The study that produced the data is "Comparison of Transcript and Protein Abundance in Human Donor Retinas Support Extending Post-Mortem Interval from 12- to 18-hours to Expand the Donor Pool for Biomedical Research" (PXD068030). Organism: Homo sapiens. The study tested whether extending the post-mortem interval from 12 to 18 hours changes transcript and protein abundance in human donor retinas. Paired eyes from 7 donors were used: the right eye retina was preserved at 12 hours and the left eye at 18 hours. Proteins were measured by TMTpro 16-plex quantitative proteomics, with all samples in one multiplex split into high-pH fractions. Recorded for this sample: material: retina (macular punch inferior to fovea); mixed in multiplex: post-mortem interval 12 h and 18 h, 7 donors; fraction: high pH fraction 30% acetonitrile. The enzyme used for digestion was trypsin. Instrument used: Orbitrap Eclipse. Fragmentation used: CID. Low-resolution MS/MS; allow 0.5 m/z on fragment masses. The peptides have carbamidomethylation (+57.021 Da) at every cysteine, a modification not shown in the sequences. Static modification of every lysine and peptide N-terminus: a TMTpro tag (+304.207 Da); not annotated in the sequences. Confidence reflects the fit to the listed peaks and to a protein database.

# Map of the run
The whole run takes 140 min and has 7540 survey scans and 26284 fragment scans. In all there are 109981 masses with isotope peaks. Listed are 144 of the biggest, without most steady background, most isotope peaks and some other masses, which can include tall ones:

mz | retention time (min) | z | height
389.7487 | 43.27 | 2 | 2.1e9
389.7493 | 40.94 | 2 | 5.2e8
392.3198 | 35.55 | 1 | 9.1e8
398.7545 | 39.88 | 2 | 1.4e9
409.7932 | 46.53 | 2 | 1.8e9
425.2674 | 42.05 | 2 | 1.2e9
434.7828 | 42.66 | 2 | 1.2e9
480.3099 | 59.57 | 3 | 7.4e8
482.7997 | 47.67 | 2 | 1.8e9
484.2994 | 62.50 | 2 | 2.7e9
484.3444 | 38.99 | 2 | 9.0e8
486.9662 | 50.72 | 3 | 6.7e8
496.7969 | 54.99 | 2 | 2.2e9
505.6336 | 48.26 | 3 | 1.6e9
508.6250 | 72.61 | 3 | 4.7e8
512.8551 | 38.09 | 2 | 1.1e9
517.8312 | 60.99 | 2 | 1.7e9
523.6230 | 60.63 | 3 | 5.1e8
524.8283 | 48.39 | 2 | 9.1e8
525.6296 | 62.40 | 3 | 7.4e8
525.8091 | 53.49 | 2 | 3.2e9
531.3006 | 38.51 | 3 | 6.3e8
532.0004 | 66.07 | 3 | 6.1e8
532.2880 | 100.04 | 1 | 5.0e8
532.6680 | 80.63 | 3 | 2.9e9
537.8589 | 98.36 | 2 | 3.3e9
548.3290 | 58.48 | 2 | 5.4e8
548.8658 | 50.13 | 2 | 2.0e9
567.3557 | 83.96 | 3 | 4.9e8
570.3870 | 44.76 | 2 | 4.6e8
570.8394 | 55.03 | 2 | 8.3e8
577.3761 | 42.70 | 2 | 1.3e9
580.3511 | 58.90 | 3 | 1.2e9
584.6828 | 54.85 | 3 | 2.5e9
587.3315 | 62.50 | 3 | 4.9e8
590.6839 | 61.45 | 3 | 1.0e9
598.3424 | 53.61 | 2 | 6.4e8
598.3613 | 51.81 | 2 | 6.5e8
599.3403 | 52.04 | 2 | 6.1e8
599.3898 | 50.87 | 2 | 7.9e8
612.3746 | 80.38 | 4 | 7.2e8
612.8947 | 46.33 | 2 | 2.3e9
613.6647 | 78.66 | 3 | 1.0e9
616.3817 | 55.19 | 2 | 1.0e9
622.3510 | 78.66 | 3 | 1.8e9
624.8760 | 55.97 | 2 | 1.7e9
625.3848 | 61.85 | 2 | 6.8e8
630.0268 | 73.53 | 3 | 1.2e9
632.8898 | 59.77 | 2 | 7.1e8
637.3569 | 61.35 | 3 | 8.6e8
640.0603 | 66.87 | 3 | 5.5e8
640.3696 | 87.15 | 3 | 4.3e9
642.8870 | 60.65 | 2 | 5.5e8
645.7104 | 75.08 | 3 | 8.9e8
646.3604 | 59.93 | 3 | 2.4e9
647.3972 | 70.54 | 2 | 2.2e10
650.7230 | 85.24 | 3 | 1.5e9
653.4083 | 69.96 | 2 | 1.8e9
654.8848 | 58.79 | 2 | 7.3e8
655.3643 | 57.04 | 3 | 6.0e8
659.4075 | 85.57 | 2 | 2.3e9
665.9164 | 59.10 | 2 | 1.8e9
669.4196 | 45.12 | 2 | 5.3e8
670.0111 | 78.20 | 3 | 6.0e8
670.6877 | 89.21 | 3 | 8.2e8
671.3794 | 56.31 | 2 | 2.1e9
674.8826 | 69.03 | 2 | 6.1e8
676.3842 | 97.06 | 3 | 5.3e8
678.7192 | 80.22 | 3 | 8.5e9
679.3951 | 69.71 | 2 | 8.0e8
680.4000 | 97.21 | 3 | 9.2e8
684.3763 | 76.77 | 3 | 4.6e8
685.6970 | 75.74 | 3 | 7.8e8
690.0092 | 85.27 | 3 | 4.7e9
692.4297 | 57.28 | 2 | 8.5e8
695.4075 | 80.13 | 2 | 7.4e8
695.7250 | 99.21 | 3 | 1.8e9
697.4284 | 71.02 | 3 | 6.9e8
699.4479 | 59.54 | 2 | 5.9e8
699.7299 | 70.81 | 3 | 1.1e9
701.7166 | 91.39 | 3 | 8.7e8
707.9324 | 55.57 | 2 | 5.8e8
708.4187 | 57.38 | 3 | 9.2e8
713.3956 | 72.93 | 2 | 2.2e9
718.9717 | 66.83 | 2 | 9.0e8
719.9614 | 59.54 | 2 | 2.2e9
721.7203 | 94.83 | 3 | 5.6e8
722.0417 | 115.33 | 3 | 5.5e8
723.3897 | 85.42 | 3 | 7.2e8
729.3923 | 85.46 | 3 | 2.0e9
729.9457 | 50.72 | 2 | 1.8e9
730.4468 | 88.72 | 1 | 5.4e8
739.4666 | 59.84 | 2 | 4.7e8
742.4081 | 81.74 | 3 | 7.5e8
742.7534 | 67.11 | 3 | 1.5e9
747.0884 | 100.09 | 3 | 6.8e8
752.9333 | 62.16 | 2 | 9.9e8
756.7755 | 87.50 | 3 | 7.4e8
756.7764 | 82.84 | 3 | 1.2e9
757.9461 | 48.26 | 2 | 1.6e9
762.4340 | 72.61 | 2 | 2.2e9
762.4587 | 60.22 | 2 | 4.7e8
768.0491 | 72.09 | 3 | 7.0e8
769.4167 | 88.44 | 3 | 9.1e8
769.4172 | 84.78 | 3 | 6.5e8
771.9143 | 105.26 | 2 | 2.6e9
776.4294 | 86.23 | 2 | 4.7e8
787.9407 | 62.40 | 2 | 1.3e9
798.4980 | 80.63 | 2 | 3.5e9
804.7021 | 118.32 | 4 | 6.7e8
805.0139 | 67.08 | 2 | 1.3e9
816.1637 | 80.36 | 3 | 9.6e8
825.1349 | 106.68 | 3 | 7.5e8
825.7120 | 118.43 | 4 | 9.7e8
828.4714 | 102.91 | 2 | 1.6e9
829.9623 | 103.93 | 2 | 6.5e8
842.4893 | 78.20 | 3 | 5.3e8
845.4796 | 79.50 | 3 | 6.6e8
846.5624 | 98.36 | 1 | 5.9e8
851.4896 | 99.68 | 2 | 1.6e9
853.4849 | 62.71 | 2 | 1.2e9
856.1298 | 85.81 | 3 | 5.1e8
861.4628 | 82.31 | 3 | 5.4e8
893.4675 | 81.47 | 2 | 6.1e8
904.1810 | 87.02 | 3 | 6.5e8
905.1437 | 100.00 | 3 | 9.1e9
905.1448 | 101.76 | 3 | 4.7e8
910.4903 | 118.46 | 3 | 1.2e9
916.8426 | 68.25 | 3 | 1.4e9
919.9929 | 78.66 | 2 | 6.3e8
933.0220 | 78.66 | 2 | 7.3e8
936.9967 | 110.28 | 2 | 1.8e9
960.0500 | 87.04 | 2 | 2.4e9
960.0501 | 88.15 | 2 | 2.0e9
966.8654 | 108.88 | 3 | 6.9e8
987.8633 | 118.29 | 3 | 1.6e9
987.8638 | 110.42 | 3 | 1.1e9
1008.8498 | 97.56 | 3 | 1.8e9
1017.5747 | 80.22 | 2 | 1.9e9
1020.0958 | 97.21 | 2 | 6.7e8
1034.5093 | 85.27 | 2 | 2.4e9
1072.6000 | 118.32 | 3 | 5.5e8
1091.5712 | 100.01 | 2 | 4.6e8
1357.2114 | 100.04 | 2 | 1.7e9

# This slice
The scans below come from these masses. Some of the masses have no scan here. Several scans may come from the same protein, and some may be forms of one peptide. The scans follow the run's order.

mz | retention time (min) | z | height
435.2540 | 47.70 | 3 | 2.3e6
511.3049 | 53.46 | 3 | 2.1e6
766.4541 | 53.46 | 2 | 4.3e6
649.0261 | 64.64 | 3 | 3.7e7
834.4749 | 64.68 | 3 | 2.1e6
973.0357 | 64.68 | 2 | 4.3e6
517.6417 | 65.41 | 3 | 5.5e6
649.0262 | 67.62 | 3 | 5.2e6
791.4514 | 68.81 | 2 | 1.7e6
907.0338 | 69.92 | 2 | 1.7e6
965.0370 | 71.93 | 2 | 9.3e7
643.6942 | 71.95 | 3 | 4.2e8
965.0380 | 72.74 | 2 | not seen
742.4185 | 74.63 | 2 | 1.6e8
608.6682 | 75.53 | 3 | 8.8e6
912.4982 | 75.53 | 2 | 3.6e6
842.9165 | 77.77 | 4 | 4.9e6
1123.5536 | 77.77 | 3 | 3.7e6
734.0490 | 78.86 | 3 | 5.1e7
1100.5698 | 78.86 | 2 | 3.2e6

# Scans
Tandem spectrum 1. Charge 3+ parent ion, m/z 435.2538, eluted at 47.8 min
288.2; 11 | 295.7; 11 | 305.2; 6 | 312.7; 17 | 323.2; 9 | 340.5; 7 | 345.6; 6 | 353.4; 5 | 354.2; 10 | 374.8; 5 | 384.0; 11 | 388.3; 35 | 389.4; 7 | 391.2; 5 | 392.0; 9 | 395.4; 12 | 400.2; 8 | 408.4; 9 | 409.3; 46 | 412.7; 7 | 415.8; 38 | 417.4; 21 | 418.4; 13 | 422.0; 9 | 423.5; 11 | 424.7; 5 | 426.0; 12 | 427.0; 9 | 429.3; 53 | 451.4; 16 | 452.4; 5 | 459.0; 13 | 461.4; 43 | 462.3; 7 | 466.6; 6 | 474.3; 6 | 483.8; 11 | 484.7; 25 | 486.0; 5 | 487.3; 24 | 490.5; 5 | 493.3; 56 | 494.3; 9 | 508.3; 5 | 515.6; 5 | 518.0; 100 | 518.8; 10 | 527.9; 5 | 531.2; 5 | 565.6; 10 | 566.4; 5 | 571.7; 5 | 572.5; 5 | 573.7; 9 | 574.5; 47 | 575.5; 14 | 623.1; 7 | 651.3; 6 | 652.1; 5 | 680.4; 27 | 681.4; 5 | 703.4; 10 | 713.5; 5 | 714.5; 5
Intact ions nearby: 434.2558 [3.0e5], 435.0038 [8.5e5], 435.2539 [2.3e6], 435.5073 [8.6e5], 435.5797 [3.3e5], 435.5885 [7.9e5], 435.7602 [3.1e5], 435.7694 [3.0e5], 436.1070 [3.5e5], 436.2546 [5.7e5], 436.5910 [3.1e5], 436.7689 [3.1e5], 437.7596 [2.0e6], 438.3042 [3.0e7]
Marked peaks: 388.3 is y3 +VNR, 487.3 is y4 +V, 312.7 is y5++ +H, 680.4 is b3 +LFD, 409.3 is b4++ +H, 459.0 is b5++ +V, 565.6 is b7++ or b2, 429.3 is prec-H2O+++, 389.4 is y3 isotope, 681.4 is b3 isotope
Candidates, best first:
1) LFDHVVNR	high

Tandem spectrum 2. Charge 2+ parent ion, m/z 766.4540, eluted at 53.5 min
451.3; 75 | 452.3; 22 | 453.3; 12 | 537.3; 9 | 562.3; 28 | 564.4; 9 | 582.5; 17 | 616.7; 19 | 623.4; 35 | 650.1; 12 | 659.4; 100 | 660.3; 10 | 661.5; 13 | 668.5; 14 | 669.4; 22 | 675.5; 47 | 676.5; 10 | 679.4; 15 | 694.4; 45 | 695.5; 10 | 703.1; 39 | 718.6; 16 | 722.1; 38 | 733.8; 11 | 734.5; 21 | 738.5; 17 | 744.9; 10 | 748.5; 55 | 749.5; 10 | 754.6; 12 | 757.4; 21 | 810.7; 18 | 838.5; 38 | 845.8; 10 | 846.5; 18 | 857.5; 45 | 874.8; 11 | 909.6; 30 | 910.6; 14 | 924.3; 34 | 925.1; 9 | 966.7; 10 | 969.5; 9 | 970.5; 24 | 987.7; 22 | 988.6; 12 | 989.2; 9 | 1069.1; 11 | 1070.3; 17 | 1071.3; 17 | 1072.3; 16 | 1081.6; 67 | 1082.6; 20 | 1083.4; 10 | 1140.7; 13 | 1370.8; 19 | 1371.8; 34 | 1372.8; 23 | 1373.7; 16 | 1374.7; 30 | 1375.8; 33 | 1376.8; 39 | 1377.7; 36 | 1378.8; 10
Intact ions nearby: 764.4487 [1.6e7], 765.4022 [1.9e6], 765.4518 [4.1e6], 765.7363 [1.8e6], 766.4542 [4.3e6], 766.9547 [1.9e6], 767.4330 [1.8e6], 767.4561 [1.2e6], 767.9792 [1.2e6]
Marked peaks: 451.3 is y1 +K, 623.4 is y3 +GD, 694.4 is y4 +A, 857.5 is y5 +Y, 970.5 is y6 +L, 1140.7 is y8 +GL, 562.3 is b3 +SGL, 675.5 is b4 +L, 838.5 is b5 +Y, 909.6 is b6 +A, 966.7 is b7 +G, 1081.6 is b8 +D, 757.4 is prec-H2O++, 452.3 is y1 isotope, 676.5 is b4 isotope, 695.5 is y4 isotope, 910.6 is b6 isotope, 1082.6 is b8 isotope
Candidates, best first:
1) SGLLYAGDK	high

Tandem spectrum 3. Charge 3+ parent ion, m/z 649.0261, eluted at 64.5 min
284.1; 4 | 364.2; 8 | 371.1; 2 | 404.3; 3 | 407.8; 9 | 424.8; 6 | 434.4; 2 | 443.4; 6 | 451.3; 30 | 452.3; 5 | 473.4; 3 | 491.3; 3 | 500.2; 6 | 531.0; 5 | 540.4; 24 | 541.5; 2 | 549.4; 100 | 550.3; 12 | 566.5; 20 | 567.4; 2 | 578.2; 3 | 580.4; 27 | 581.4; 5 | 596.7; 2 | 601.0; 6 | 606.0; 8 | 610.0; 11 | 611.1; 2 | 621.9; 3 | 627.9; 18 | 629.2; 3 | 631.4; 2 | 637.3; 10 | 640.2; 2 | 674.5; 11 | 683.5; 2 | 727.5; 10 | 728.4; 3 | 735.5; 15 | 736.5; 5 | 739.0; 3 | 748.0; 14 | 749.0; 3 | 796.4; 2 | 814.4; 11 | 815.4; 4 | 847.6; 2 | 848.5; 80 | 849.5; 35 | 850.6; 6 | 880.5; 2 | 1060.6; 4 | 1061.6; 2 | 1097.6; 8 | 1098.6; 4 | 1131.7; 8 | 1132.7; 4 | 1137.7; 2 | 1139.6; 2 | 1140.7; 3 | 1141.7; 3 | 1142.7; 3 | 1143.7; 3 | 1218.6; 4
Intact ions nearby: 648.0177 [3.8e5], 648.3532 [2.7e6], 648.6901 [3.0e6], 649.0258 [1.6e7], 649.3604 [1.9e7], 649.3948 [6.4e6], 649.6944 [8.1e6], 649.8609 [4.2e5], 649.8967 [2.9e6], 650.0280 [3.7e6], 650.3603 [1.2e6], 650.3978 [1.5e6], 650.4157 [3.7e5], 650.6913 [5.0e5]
Marked peaks: 451.3 is y1 +K, 580.4 is y2 +E, 727.5 is y3 +M[Oxidation], 364.2 is y3++, 814.4 is y4 +S, 407.8 is y4++, 443.4 is y5++ +A, 1097.6 is y7 +PD, 549.4 is y7++, 606.0 is y8++ +L, 404.3 is b1 +V, 491.3 is b2 +S, 735.5 is b4 +PF, 848.5 is b5 +L, 1060.6 is b7 +PD, 1131.7 is b8 +A, 566.5 is b8++, 1218.6 is b9 +S, 610.0 is b9++, 748.0 is b11++ +M[Oxidation]E, 540.4 is y7-H2O++, 674.5 is b10-H2O++, 739.0 is b11-H2O++, 452.3 is y1 isotope, 581.4 is y2 isotope, 728.4 is y3 isotope, 736.5 is b4 isotope, 815.4 is y4 isotope, 849.5 is b5 isotope, 1061.6 is b7 isotope, 1098.6 is y7 isotope, 1132.7 is b8 isotope
Candidates, best first:
1) VSPFLPDASM[Oxidation]EK	high

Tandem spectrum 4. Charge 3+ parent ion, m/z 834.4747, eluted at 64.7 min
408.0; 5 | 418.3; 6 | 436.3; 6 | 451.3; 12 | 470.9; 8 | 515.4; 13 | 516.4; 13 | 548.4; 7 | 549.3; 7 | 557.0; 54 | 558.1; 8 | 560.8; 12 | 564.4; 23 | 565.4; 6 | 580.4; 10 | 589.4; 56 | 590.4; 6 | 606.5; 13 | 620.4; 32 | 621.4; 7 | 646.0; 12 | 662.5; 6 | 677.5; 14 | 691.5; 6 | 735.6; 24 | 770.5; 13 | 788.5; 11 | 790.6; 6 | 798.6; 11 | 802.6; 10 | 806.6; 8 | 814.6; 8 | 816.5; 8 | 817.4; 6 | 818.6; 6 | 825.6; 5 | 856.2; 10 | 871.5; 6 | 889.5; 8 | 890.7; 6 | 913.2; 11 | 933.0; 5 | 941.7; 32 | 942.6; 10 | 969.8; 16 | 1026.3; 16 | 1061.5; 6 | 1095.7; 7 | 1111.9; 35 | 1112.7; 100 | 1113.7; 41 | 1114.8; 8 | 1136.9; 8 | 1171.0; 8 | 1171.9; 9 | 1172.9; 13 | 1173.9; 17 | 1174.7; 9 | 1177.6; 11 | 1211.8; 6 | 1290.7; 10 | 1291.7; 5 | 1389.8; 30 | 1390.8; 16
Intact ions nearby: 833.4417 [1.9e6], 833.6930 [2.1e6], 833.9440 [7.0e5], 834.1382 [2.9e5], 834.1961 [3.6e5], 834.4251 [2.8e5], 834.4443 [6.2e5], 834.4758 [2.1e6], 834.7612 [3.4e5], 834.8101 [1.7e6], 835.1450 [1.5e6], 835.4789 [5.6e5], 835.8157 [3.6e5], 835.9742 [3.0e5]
Marked peaks: 451.3 is y1 +K, 564.4 is y2 +L, 677.5 is y3 +L, 814.6 is y4 +H, 408.0 is y4++, 1112.7 is y7 +PSN, 557.0 is y7++, 1211.8 is y8 +V, 606.5 is y8++, 691.5 is y10++ +GL, 941.7 is y15++, 418.3 is b1 +I, 620.4 is b3 +SD, 788.5 is b5 +PA, 889.5 is b6 +T, 560.8 is b8++ +CA, 1177.6 is b9 +G, 589.4 is b9++, 1290.7 is b10 +L, 646.0 is b10++, 1389.8 is b11 +V, 913.2 is b15++, 969.8 is b16++ +L, 1026.3 is b17++ +L, 1095.7 is y7-NH3, 770.5 is b5-H2O, 871.5 is b6-H2O, 580.4 is b9-H2O++, 565.4 is y2 isotope, 621.4 is b3 isotope, 1113.7 is y7 isotope, 1291.7 is b10 isotope, 1390.8 is b11 isotope
Candidates, best first:
1) ISDPATCAGLVPSNHLLK	high

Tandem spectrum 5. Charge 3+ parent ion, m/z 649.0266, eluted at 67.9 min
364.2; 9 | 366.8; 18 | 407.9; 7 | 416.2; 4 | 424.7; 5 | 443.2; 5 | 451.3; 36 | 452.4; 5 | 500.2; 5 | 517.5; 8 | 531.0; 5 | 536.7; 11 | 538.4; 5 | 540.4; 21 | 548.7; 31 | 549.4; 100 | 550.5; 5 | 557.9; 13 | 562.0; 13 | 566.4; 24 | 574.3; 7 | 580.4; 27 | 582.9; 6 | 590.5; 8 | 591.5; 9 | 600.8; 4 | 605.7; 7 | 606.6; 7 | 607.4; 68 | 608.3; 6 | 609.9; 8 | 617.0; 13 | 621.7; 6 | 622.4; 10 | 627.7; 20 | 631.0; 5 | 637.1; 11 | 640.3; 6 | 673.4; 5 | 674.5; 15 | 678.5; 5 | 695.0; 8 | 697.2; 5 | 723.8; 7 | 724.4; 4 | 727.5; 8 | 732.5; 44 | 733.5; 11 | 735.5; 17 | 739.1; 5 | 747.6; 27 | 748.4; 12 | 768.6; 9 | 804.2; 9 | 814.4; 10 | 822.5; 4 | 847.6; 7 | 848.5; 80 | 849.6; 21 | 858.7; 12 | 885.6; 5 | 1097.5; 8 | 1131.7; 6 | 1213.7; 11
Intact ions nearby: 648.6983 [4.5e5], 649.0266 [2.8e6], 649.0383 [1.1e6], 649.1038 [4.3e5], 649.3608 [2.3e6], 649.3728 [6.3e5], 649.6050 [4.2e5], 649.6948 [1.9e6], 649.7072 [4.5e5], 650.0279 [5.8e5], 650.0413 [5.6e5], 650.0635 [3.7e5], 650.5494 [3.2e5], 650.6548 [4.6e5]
Same precursor as scan 3, but 3 min later. Shared peaks include scan 3's y2, y3, y3++, y4, y4++, y5++, y7 and y7++.
Marked peaks: 451.3 is y1 +K, 580.4 is y2 +E, 727.5 is y3 +M[Oxidation], 364.2 is y3++, 814.4 is y4 +S, 407.9 is y4++, 885.6 is y5 +A, 443.2 is y5++, 1097.5 is y7 +PD, 549.4 is y7++, 735.5 is b4, 848.5 is b5 +L, 531.0 is b7++ +PD, 1131.7 is b8 +A, 566.4 is b8++, 609.9 is b9++ +S, 540.4 is y7-H2O++, 600.8 is b9-H2O++, 674.5 is b10-H2O++, 452.4 is y1 isotope, 849.6 is b5 isotope
Candidates, best first:
1) VSPFLPDASM[Oxidation]EK	high

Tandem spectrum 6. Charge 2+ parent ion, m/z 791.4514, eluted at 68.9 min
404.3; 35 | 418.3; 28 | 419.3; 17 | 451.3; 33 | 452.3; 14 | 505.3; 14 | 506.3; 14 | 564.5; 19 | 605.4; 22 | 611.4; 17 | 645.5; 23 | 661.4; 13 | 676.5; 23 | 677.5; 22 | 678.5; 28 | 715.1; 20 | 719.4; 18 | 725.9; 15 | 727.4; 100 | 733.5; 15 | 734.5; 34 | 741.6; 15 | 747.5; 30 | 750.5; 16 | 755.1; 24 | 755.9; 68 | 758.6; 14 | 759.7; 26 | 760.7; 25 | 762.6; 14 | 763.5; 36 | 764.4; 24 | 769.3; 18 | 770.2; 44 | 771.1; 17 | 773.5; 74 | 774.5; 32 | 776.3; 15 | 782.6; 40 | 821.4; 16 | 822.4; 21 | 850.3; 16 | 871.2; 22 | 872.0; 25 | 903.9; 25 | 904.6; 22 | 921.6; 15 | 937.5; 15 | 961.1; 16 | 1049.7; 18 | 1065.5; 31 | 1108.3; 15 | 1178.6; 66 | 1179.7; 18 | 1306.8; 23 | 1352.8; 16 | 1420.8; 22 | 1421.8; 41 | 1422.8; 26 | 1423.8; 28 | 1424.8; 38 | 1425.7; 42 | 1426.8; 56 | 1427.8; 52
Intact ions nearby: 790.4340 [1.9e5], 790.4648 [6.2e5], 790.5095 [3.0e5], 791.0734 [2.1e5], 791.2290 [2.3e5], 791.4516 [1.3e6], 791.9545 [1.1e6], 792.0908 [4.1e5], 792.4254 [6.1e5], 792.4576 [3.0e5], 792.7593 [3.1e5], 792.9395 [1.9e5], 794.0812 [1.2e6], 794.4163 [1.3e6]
Marked peaks: 661.4 is y5, 937.5 is y7 +YL, 1065.5 is y8 +Q, 1178.6 is y9 +L, 404.3 is b1 +V, 645.5 is b3 +LQ, 921.6 is b5 +YL, 1049.7 is b6 +Q, 1306.8 is b8 +QE, 904.6 is b5-NH3, 782.6 is prec-H2O++, 1179.7 is y9 isotope
Candidates, best first:
1) VLQYLQQETR	high

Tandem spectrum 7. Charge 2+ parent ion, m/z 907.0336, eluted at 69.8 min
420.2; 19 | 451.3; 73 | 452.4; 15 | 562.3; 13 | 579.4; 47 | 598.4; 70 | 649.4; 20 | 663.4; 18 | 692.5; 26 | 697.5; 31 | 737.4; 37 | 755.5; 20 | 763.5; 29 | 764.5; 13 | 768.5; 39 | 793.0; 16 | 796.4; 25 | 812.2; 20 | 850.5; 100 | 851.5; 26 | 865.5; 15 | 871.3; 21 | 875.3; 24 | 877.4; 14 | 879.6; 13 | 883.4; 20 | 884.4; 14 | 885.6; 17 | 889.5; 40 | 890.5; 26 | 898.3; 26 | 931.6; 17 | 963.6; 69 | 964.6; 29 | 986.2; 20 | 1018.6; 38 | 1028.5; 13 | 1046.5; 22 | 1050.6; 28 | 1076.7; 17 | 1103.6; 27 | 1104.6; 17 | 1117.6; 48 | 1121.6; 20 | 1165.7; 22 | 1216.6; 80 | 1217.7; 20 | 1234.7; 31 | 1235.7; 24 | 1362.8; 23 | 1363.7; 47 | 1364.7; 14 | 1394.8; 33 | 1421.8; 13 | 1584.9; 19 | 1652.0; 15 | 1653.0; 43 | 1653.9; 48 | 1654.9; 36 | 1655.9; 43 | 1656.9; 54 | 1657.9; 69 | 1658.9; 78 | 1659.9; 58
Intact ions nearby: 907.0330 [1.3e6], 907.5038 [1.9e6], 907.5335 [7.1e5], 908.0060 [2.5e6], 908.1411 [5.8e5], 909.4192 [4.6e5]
Marked peaks: 579.4 is y2 +QK, 692.5 is y3 +L, 763.5 is y4 +A, 850.5 is y5 +S, 1076.7 is y7 +LL, 1421.8 is y10 +SEE, 737.4 is b4, 1050.6 is b7 +LLS, 1121.6 is b8 +A, 1234.7 is b9 +L, 1362.8 is b10 +Q, 562.3 is y2-NH3, 1103.6 is b8-H2O, 451.3 is y1 or a2, 963.6 is y6 or b6, 898.3 is prec-H2O++, 764.5 is y4 isotope, 851.5 is y5 isotope, 1104.6 is b8-H2O isotope, 1235.7 is b9 isotope
Candidates, best first:
1) SSEELLSALQK	high

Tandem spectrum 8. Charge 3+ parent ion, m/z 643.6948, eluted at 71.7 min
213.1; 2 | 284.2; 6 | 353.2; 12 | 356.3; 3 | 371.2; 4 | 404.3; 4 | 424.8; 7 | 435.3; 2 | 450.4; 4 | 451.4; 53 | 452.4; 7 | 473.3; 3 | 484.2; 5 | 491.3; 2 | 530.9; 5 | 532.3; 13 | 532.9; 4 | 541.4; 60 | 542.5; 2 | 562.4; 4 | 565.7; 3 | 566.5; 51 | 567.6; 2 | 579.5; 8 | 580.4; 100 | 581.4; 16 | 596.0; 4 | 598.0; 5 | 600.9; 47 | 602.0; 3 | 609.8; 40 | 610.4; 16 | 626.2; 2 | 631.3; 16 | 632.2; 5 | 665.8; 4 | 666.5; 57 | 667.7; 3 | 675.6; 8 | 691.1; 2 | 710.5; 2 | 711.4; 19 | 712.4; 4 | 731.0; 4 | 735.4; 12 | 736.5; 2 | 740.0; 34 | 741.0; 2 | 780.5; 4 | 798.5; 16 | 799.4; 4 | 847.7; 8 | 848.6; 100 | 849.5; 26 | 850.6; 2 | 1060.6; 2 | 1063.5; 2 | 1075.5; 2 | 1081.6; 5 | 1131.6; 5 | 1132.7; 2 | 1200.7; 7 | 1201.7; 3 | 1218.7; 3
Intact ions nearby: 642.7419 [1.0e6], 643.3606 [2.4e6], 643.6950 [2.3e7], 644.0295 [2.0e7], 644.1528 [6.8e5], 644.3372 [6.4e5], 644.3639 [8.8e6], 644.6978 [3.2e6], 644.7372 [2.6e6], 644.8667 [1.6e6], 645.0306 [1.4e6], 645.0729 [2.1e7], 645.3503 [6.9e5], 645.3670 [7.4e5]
Against scan 3, this peptide measures about 15.99 Da lighter. Shared peaks include scan 3's b5, b7, b8, b8++, b9, b9++, y1 and y2. Moved by the same mass, divided by the ion's charge: scan 3's b11++ to 740.0, y3 to 711.4, y3++ to 356.3, y4 to 798.5, y7 to 1081.6.
Marked peaks: 451.4 is y1 +K, 580.4 is y2 +E, 711.4 is y3 +M, 356.3 is y3++, 798.5 is y4 +S, 1081.6 is y7 +PDA, 541.4 is y7++, 598.0 is y8++ +L, 404.3 is b1 +V, 491.3 is b2 +S, 735.4 is b4 +PF, 848.6 is b5 +L, 1060.6 is b7 +PD, 530.9 is b7++, 1131.6 is b8 +A, 566.5 is b8++, 1218.7 is b9 +S, 609.8 is b9++, 675.6 is b10++ +M, 740.0 is b11++ +E, 562.4 is y2-H2O, 780.5 is y4-H2O, 532.3 is y7-H2O++, 1200.7 is b9-H2O, 600.9 is b9-H2O++, 666.5 is b10-H2O++, 731.0 is b11-H2O++, 452.4 is y1 isotope, 581.4 is y2 isotope, 712.4 is y3 isotope, 736.5 is b4 isotope, 799.4 is y4 isotope, 849.5 is b5 isotope, 1132.7 is b8 isotope, 1201.7 is b9-H2O isotope
Candidates, best first:
1) VSPFLPDASMEK	high

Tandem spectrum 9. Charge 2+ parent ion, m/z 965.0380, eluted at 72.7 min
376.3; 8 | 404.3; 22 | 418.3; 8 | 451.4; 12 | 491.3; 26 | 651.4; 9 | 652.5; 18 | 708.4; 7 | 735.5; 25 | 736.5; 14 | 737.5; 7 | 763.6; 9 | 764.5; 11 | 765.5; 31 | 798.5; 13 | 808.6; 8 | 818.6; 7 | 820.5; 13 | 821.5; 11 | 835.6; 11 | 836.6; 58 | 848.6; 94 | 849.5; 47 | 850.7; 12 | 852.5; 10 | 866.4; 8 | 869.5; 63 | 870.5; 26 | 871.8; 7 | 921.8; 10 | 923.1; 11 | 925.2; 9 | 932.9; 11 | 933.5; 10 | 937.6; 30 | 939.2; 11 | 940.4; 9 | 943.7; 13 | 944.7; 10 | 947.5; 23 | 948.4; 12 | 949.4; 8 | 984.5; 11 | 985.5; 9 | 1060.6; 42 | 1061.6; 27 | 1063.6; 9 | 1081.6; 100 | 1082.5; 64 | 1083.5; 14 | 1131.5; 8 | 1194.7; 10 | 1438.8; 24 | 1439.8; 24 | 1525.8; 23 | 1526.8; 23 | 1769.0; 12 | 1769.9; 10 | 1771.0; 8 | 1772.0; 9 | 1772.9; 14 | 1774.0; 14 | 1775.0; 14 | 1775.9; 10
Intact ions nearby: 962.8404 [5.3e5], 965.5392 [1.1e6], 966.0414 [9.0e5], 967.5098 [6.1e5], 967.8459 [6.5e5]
The same neutral mass as scan 8, in a different charge state. Shared peaks include scan 8's b2, b4, b5, b7, b8, y1, y4 and y7.
Marked peaks: 451.4 is y1 +K, 798.5 is y4 +SME, 869.5 is y5 +A, 984.5 is y6 +D, 1081.6 is y7 +P, 1194.7 is y8 +L, 1438.8 is y10 +PF, 1525.8 is y11 +S, 763.6 is y11++, 404.3 is b1 +V, 491.3 is b2 +S, 735.5 is b4 +PF, 848.6 is b5 +L, 1060.6 is b7 +PD, 1131.5 is b8 +A, 852.5 is y5-NH3, 1063.6 is y7-H2O, 376.3 is a1, 820.5 is a5, 736.5 is b4 isotope, 849.5 is b5 isotope, 870.5 is y5 isotope, 985.5 is y6 isotope, 1061.6 is b7 isotope, 1082.5 is y7 isotope, 1439.8 is y10 isotope, 1526.8 is y11 isotope
Candidates, best first:
1) VSPFLPDASMEK	high

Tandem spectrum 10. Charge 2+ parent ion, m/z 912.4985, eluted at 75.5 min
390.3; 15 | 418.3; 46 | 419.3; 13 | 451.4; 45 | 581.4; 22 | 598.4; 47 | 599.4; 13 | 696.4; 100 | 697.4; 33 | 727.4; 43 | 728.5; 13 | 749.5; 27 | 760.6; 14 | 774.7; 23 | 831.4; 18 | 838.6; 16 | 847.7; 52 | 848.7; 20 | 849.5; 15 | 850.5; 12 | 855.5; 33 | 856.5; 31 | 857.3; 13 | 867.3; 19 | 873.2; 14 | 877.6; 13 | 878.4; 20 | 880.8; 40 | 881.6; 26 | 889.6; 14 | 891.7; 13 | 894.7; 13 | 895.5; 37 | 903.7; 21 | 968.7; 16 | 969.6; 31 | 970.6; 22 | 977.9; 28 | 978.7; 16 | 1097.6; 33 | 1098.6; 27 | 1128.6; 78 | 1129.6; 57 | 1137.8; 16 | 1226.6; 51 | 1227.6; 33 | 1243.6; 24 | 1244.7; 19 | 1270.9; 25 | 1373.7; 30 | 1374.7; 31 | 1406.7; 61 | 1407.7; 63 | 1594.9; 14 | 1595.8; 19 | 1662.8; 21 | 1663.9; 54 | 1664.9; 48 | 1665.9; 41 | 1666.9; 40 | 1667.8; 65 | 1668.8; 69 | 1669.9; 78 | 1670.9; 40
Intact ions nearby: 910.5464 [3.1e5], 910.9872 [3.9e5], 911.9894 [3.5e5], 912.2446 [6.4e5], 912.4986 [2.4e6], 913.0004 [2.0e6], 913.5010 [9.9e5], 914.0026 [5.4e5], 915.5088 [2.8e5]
Marked peaks: 451.4 is y1 +K, 598.4 is y2 +F, 727.4 is y3 +E, 855.5 is y4 +Q, 968.7 is y5 +L, 1128.6 is y6 +C, 1243.6 is y7 +D, 1406.7 is y8 +Y, 418.3 is b1 +I, 581.4 is b2 +Y, 696.4 is b3 +D, 969.6 is b5 +CL, 1097.6 is b6 +Q, 1226.6 is b7 +E, 1373.7 is b8 +F, 390.3 is a1, 838.6 is y4-NH3 or b4-H2O, 903.7 is prec-H2O++, 419.3 is b1 isotope, 599.4 is y2 isotope, 697.4 is b3 isotope, 728.5 is y3 isotope, 970.6 is b5 isotope, 1098.6 is b6 isotope, 1129.6 is y6 isotope, 1227.6 is b7 isotope, 1244.7 is y7 isotope, 1374.7 is b8 isotope, 1407.7 is y8 isotope
Candidates, best first:
1) IYDCLQEFK	high

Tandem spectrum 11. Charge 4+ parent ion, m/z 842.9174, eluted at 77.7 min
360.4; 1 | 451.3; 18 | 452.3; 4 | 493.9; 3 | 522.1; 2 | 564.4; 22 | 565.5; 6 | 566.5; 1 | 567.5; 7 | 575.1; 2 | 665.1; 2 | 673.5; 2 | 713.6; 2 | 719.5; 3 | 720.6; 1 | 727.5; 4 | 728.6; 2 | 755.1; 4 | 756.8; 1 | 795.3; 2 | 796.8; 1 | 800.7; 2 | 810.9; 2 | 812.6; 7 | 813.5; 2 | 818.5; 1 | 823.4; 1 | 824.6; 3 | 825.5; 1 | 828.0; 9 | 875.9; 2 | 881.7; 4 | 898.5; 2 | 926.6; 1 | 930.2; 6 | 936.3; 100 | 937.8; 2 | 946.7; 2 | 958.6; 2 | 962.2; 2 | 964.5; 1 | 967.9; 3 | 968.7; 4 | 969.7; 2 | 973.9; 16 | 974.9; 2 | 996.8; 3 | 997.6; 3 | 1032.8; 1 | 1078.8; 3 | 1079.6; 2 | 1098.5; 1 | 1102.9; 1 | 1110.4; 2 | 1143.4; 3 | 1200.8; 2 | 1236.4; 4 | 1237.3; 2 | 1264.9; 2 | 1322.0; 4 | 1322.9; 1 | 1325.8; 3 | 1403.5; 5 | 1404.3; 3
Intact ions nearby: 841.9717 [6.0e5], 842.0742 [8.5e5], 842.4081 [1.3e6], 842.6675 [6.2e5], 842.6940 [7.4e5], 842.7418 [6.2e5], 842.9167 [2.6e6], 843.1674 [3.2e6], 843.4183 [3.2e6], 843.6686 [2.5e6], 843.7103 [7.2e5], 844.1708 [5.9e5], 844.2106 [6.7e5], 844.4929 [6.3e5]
Marked peaks: 451.3 is y1 +K, 564.4 is y2 +I, 727.5 is y3 +Y, 493.9 is b6++, 567.5 is b7++ +F, 673.5 is b9++ +PD, 755.1 is b10++ +Y, 812.6 is b11++ +D, 1078.8 is b16++, 1143.4 is b17++ +E, 1200.8 is b18++ +D, 1236.4 is b19++ +A, 1403.5 is b22++ +GNY, 968.7 is b6-H2O, 958.6 is a6, 452.3 is y1 isotope, 565.5 is y2 isotope, 728.6 is y3 isotope
Candidates, best first:
1) AHLSICFPDYDGPNTYEDAGNYIK	high

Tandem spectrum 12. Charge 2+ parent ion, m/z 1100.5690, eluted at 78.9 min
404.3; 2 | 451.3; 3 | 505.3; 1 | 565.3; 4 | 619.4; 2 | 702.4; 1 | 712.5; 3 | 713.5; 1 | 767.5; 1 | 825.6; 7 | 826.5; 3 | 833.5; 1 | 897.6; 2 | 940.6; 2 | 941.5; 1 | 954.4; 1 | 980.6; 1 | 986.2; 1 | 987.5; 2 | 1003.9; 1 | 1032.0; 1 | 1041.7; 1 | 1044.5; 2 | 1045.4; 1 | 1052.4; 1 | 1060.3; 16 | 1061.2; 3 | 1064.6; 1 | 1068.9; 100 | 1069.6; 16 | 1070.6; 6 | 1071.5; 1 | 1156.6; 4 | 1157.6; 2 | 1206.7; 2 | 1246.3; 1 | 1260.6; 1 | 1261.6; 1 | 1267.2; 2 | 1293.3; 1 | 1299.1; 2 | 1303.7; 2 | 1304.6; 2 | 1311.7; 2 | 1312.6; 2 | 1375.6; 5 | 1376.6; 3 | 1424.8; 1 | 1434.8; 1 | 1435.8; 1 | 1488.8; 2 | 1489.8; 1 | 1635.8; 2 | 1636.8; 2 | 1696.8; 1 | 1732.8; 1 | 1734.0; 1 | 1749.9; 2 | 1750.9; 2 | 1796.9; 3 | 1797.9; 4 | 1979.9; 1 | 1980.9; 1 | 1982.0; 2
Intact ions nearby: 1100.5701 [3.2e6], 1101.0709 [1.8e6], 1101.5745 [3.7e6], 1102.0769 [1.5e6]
Marked peaks: 451.3 is y1 +K, 565.3 is y2 +N, 712.5 is y3 +F, 825.6 is y4 +L, 940.6 is y5 +D, 1069.6 is y6 +E, 1156.6 is y7 +S, 1796.9 is y12, 404.3 is b1 +V, 897.6 is b5, 1044.5 is b6 +F, 1260.6 is b8 +SE, 1375.6 is b9 +D, 1488.8 is b10 +L, 1635.8 is b11 +F, 1749.9 is b12 +N, 713.5 is y3 isotope, 826.5 is y4 isotope, 941.5 is y5 isotope, 1045.4 is b6 isotope, 1070.6 is y6 isotope, 1157.6 is y7 isotope, 1261.6 is b8 isotope, 1376.6 is b9 isotope, 1489.8 is b10 isotope, 1636.8 is b11 isotope, 1750.9 is b12 isotope
Candidates, best first:
1) VTNM[Oxidation]MFSEDLFNK	fairly high
2) VTNMM[Oxidation]FSEDLFNK	very low
These differ only in where the modification sits.

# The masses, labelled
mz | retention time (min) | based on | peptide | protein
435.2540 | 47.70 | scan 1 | LFDHVVNR | MYO6
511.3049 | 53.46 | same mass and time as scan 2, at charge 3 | SGLLYAGDK | MPP4
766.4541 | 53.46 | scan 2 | SGLLYAGDK | MPP4
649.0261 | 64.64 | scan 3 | VSPFLPDASM[Oxidation]EK | IMPG2
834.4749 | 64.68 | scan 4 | ISDPATCAGLVPSNHLLK | MPP4
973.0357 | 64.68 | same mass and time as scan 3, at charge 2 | VSPFLPDASM[Oxidation]EK | IMPG2
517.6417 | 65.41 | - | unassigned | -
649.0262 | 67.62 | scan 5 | VSPFLPDASM[Oxidation]EK | IMPG2
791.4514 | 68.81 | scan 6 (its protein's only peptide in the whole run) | VLQYLQQETR | PDE2A (rests on one peptide)
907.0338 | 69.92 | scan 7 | SSEELLSALQK | MYO6
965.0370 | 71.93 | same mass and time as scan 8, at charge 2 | VSPFLPDASMEK | IMPG2
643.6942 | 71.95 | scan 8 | VSPFLPDASMEK | IMPG2
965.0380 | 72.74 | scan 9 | VSPFLPDASMEK | IMPG2
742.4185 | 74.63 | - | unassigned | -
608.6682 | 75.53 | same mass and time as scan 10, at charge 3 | IYDCLQEFK | MPP4
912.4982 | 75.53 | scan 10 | IYDCLQEFK | MPP4
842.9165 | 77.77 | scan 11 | AHLSICFPDYDGPNTYEDAGNYIK | GNAT1
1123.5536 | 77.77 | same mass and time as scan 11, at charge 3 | AHLSICFPDYDGPNTYEDAGNYIK | GNAT1
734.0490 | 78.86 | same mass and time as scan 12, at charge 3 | VTNM[Oxidation]MFSEDLFNK (site uncertain) | IMPG2
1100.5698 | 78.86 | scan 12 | VTNM[Oxidation]MFSEDLFNK (site uncertain) | IMPG2

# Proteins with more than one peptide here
- Scans 1 and 7: 2 peptides of Unconventional myosin-VI (MYO6, Q9UM54). These scans cover residues 431-438 and 905-915 of its 1294 residues.
- Scans 2, 4 and 10: 3 peptides of MAGUK p55 subfamily member 4 (MPP4, Q96JB8). These scans cover residues 68-76, 191-199 and 292-309 of its 637 residues.
- Scans 3, 5, 8, 9 and 12: 2 peptides of Interphotoreceptor matrix proteoglycan 2 (IMPG2, Q9BZV3). These scans cover residues 582-593 and 907-919 of its 1241 residues.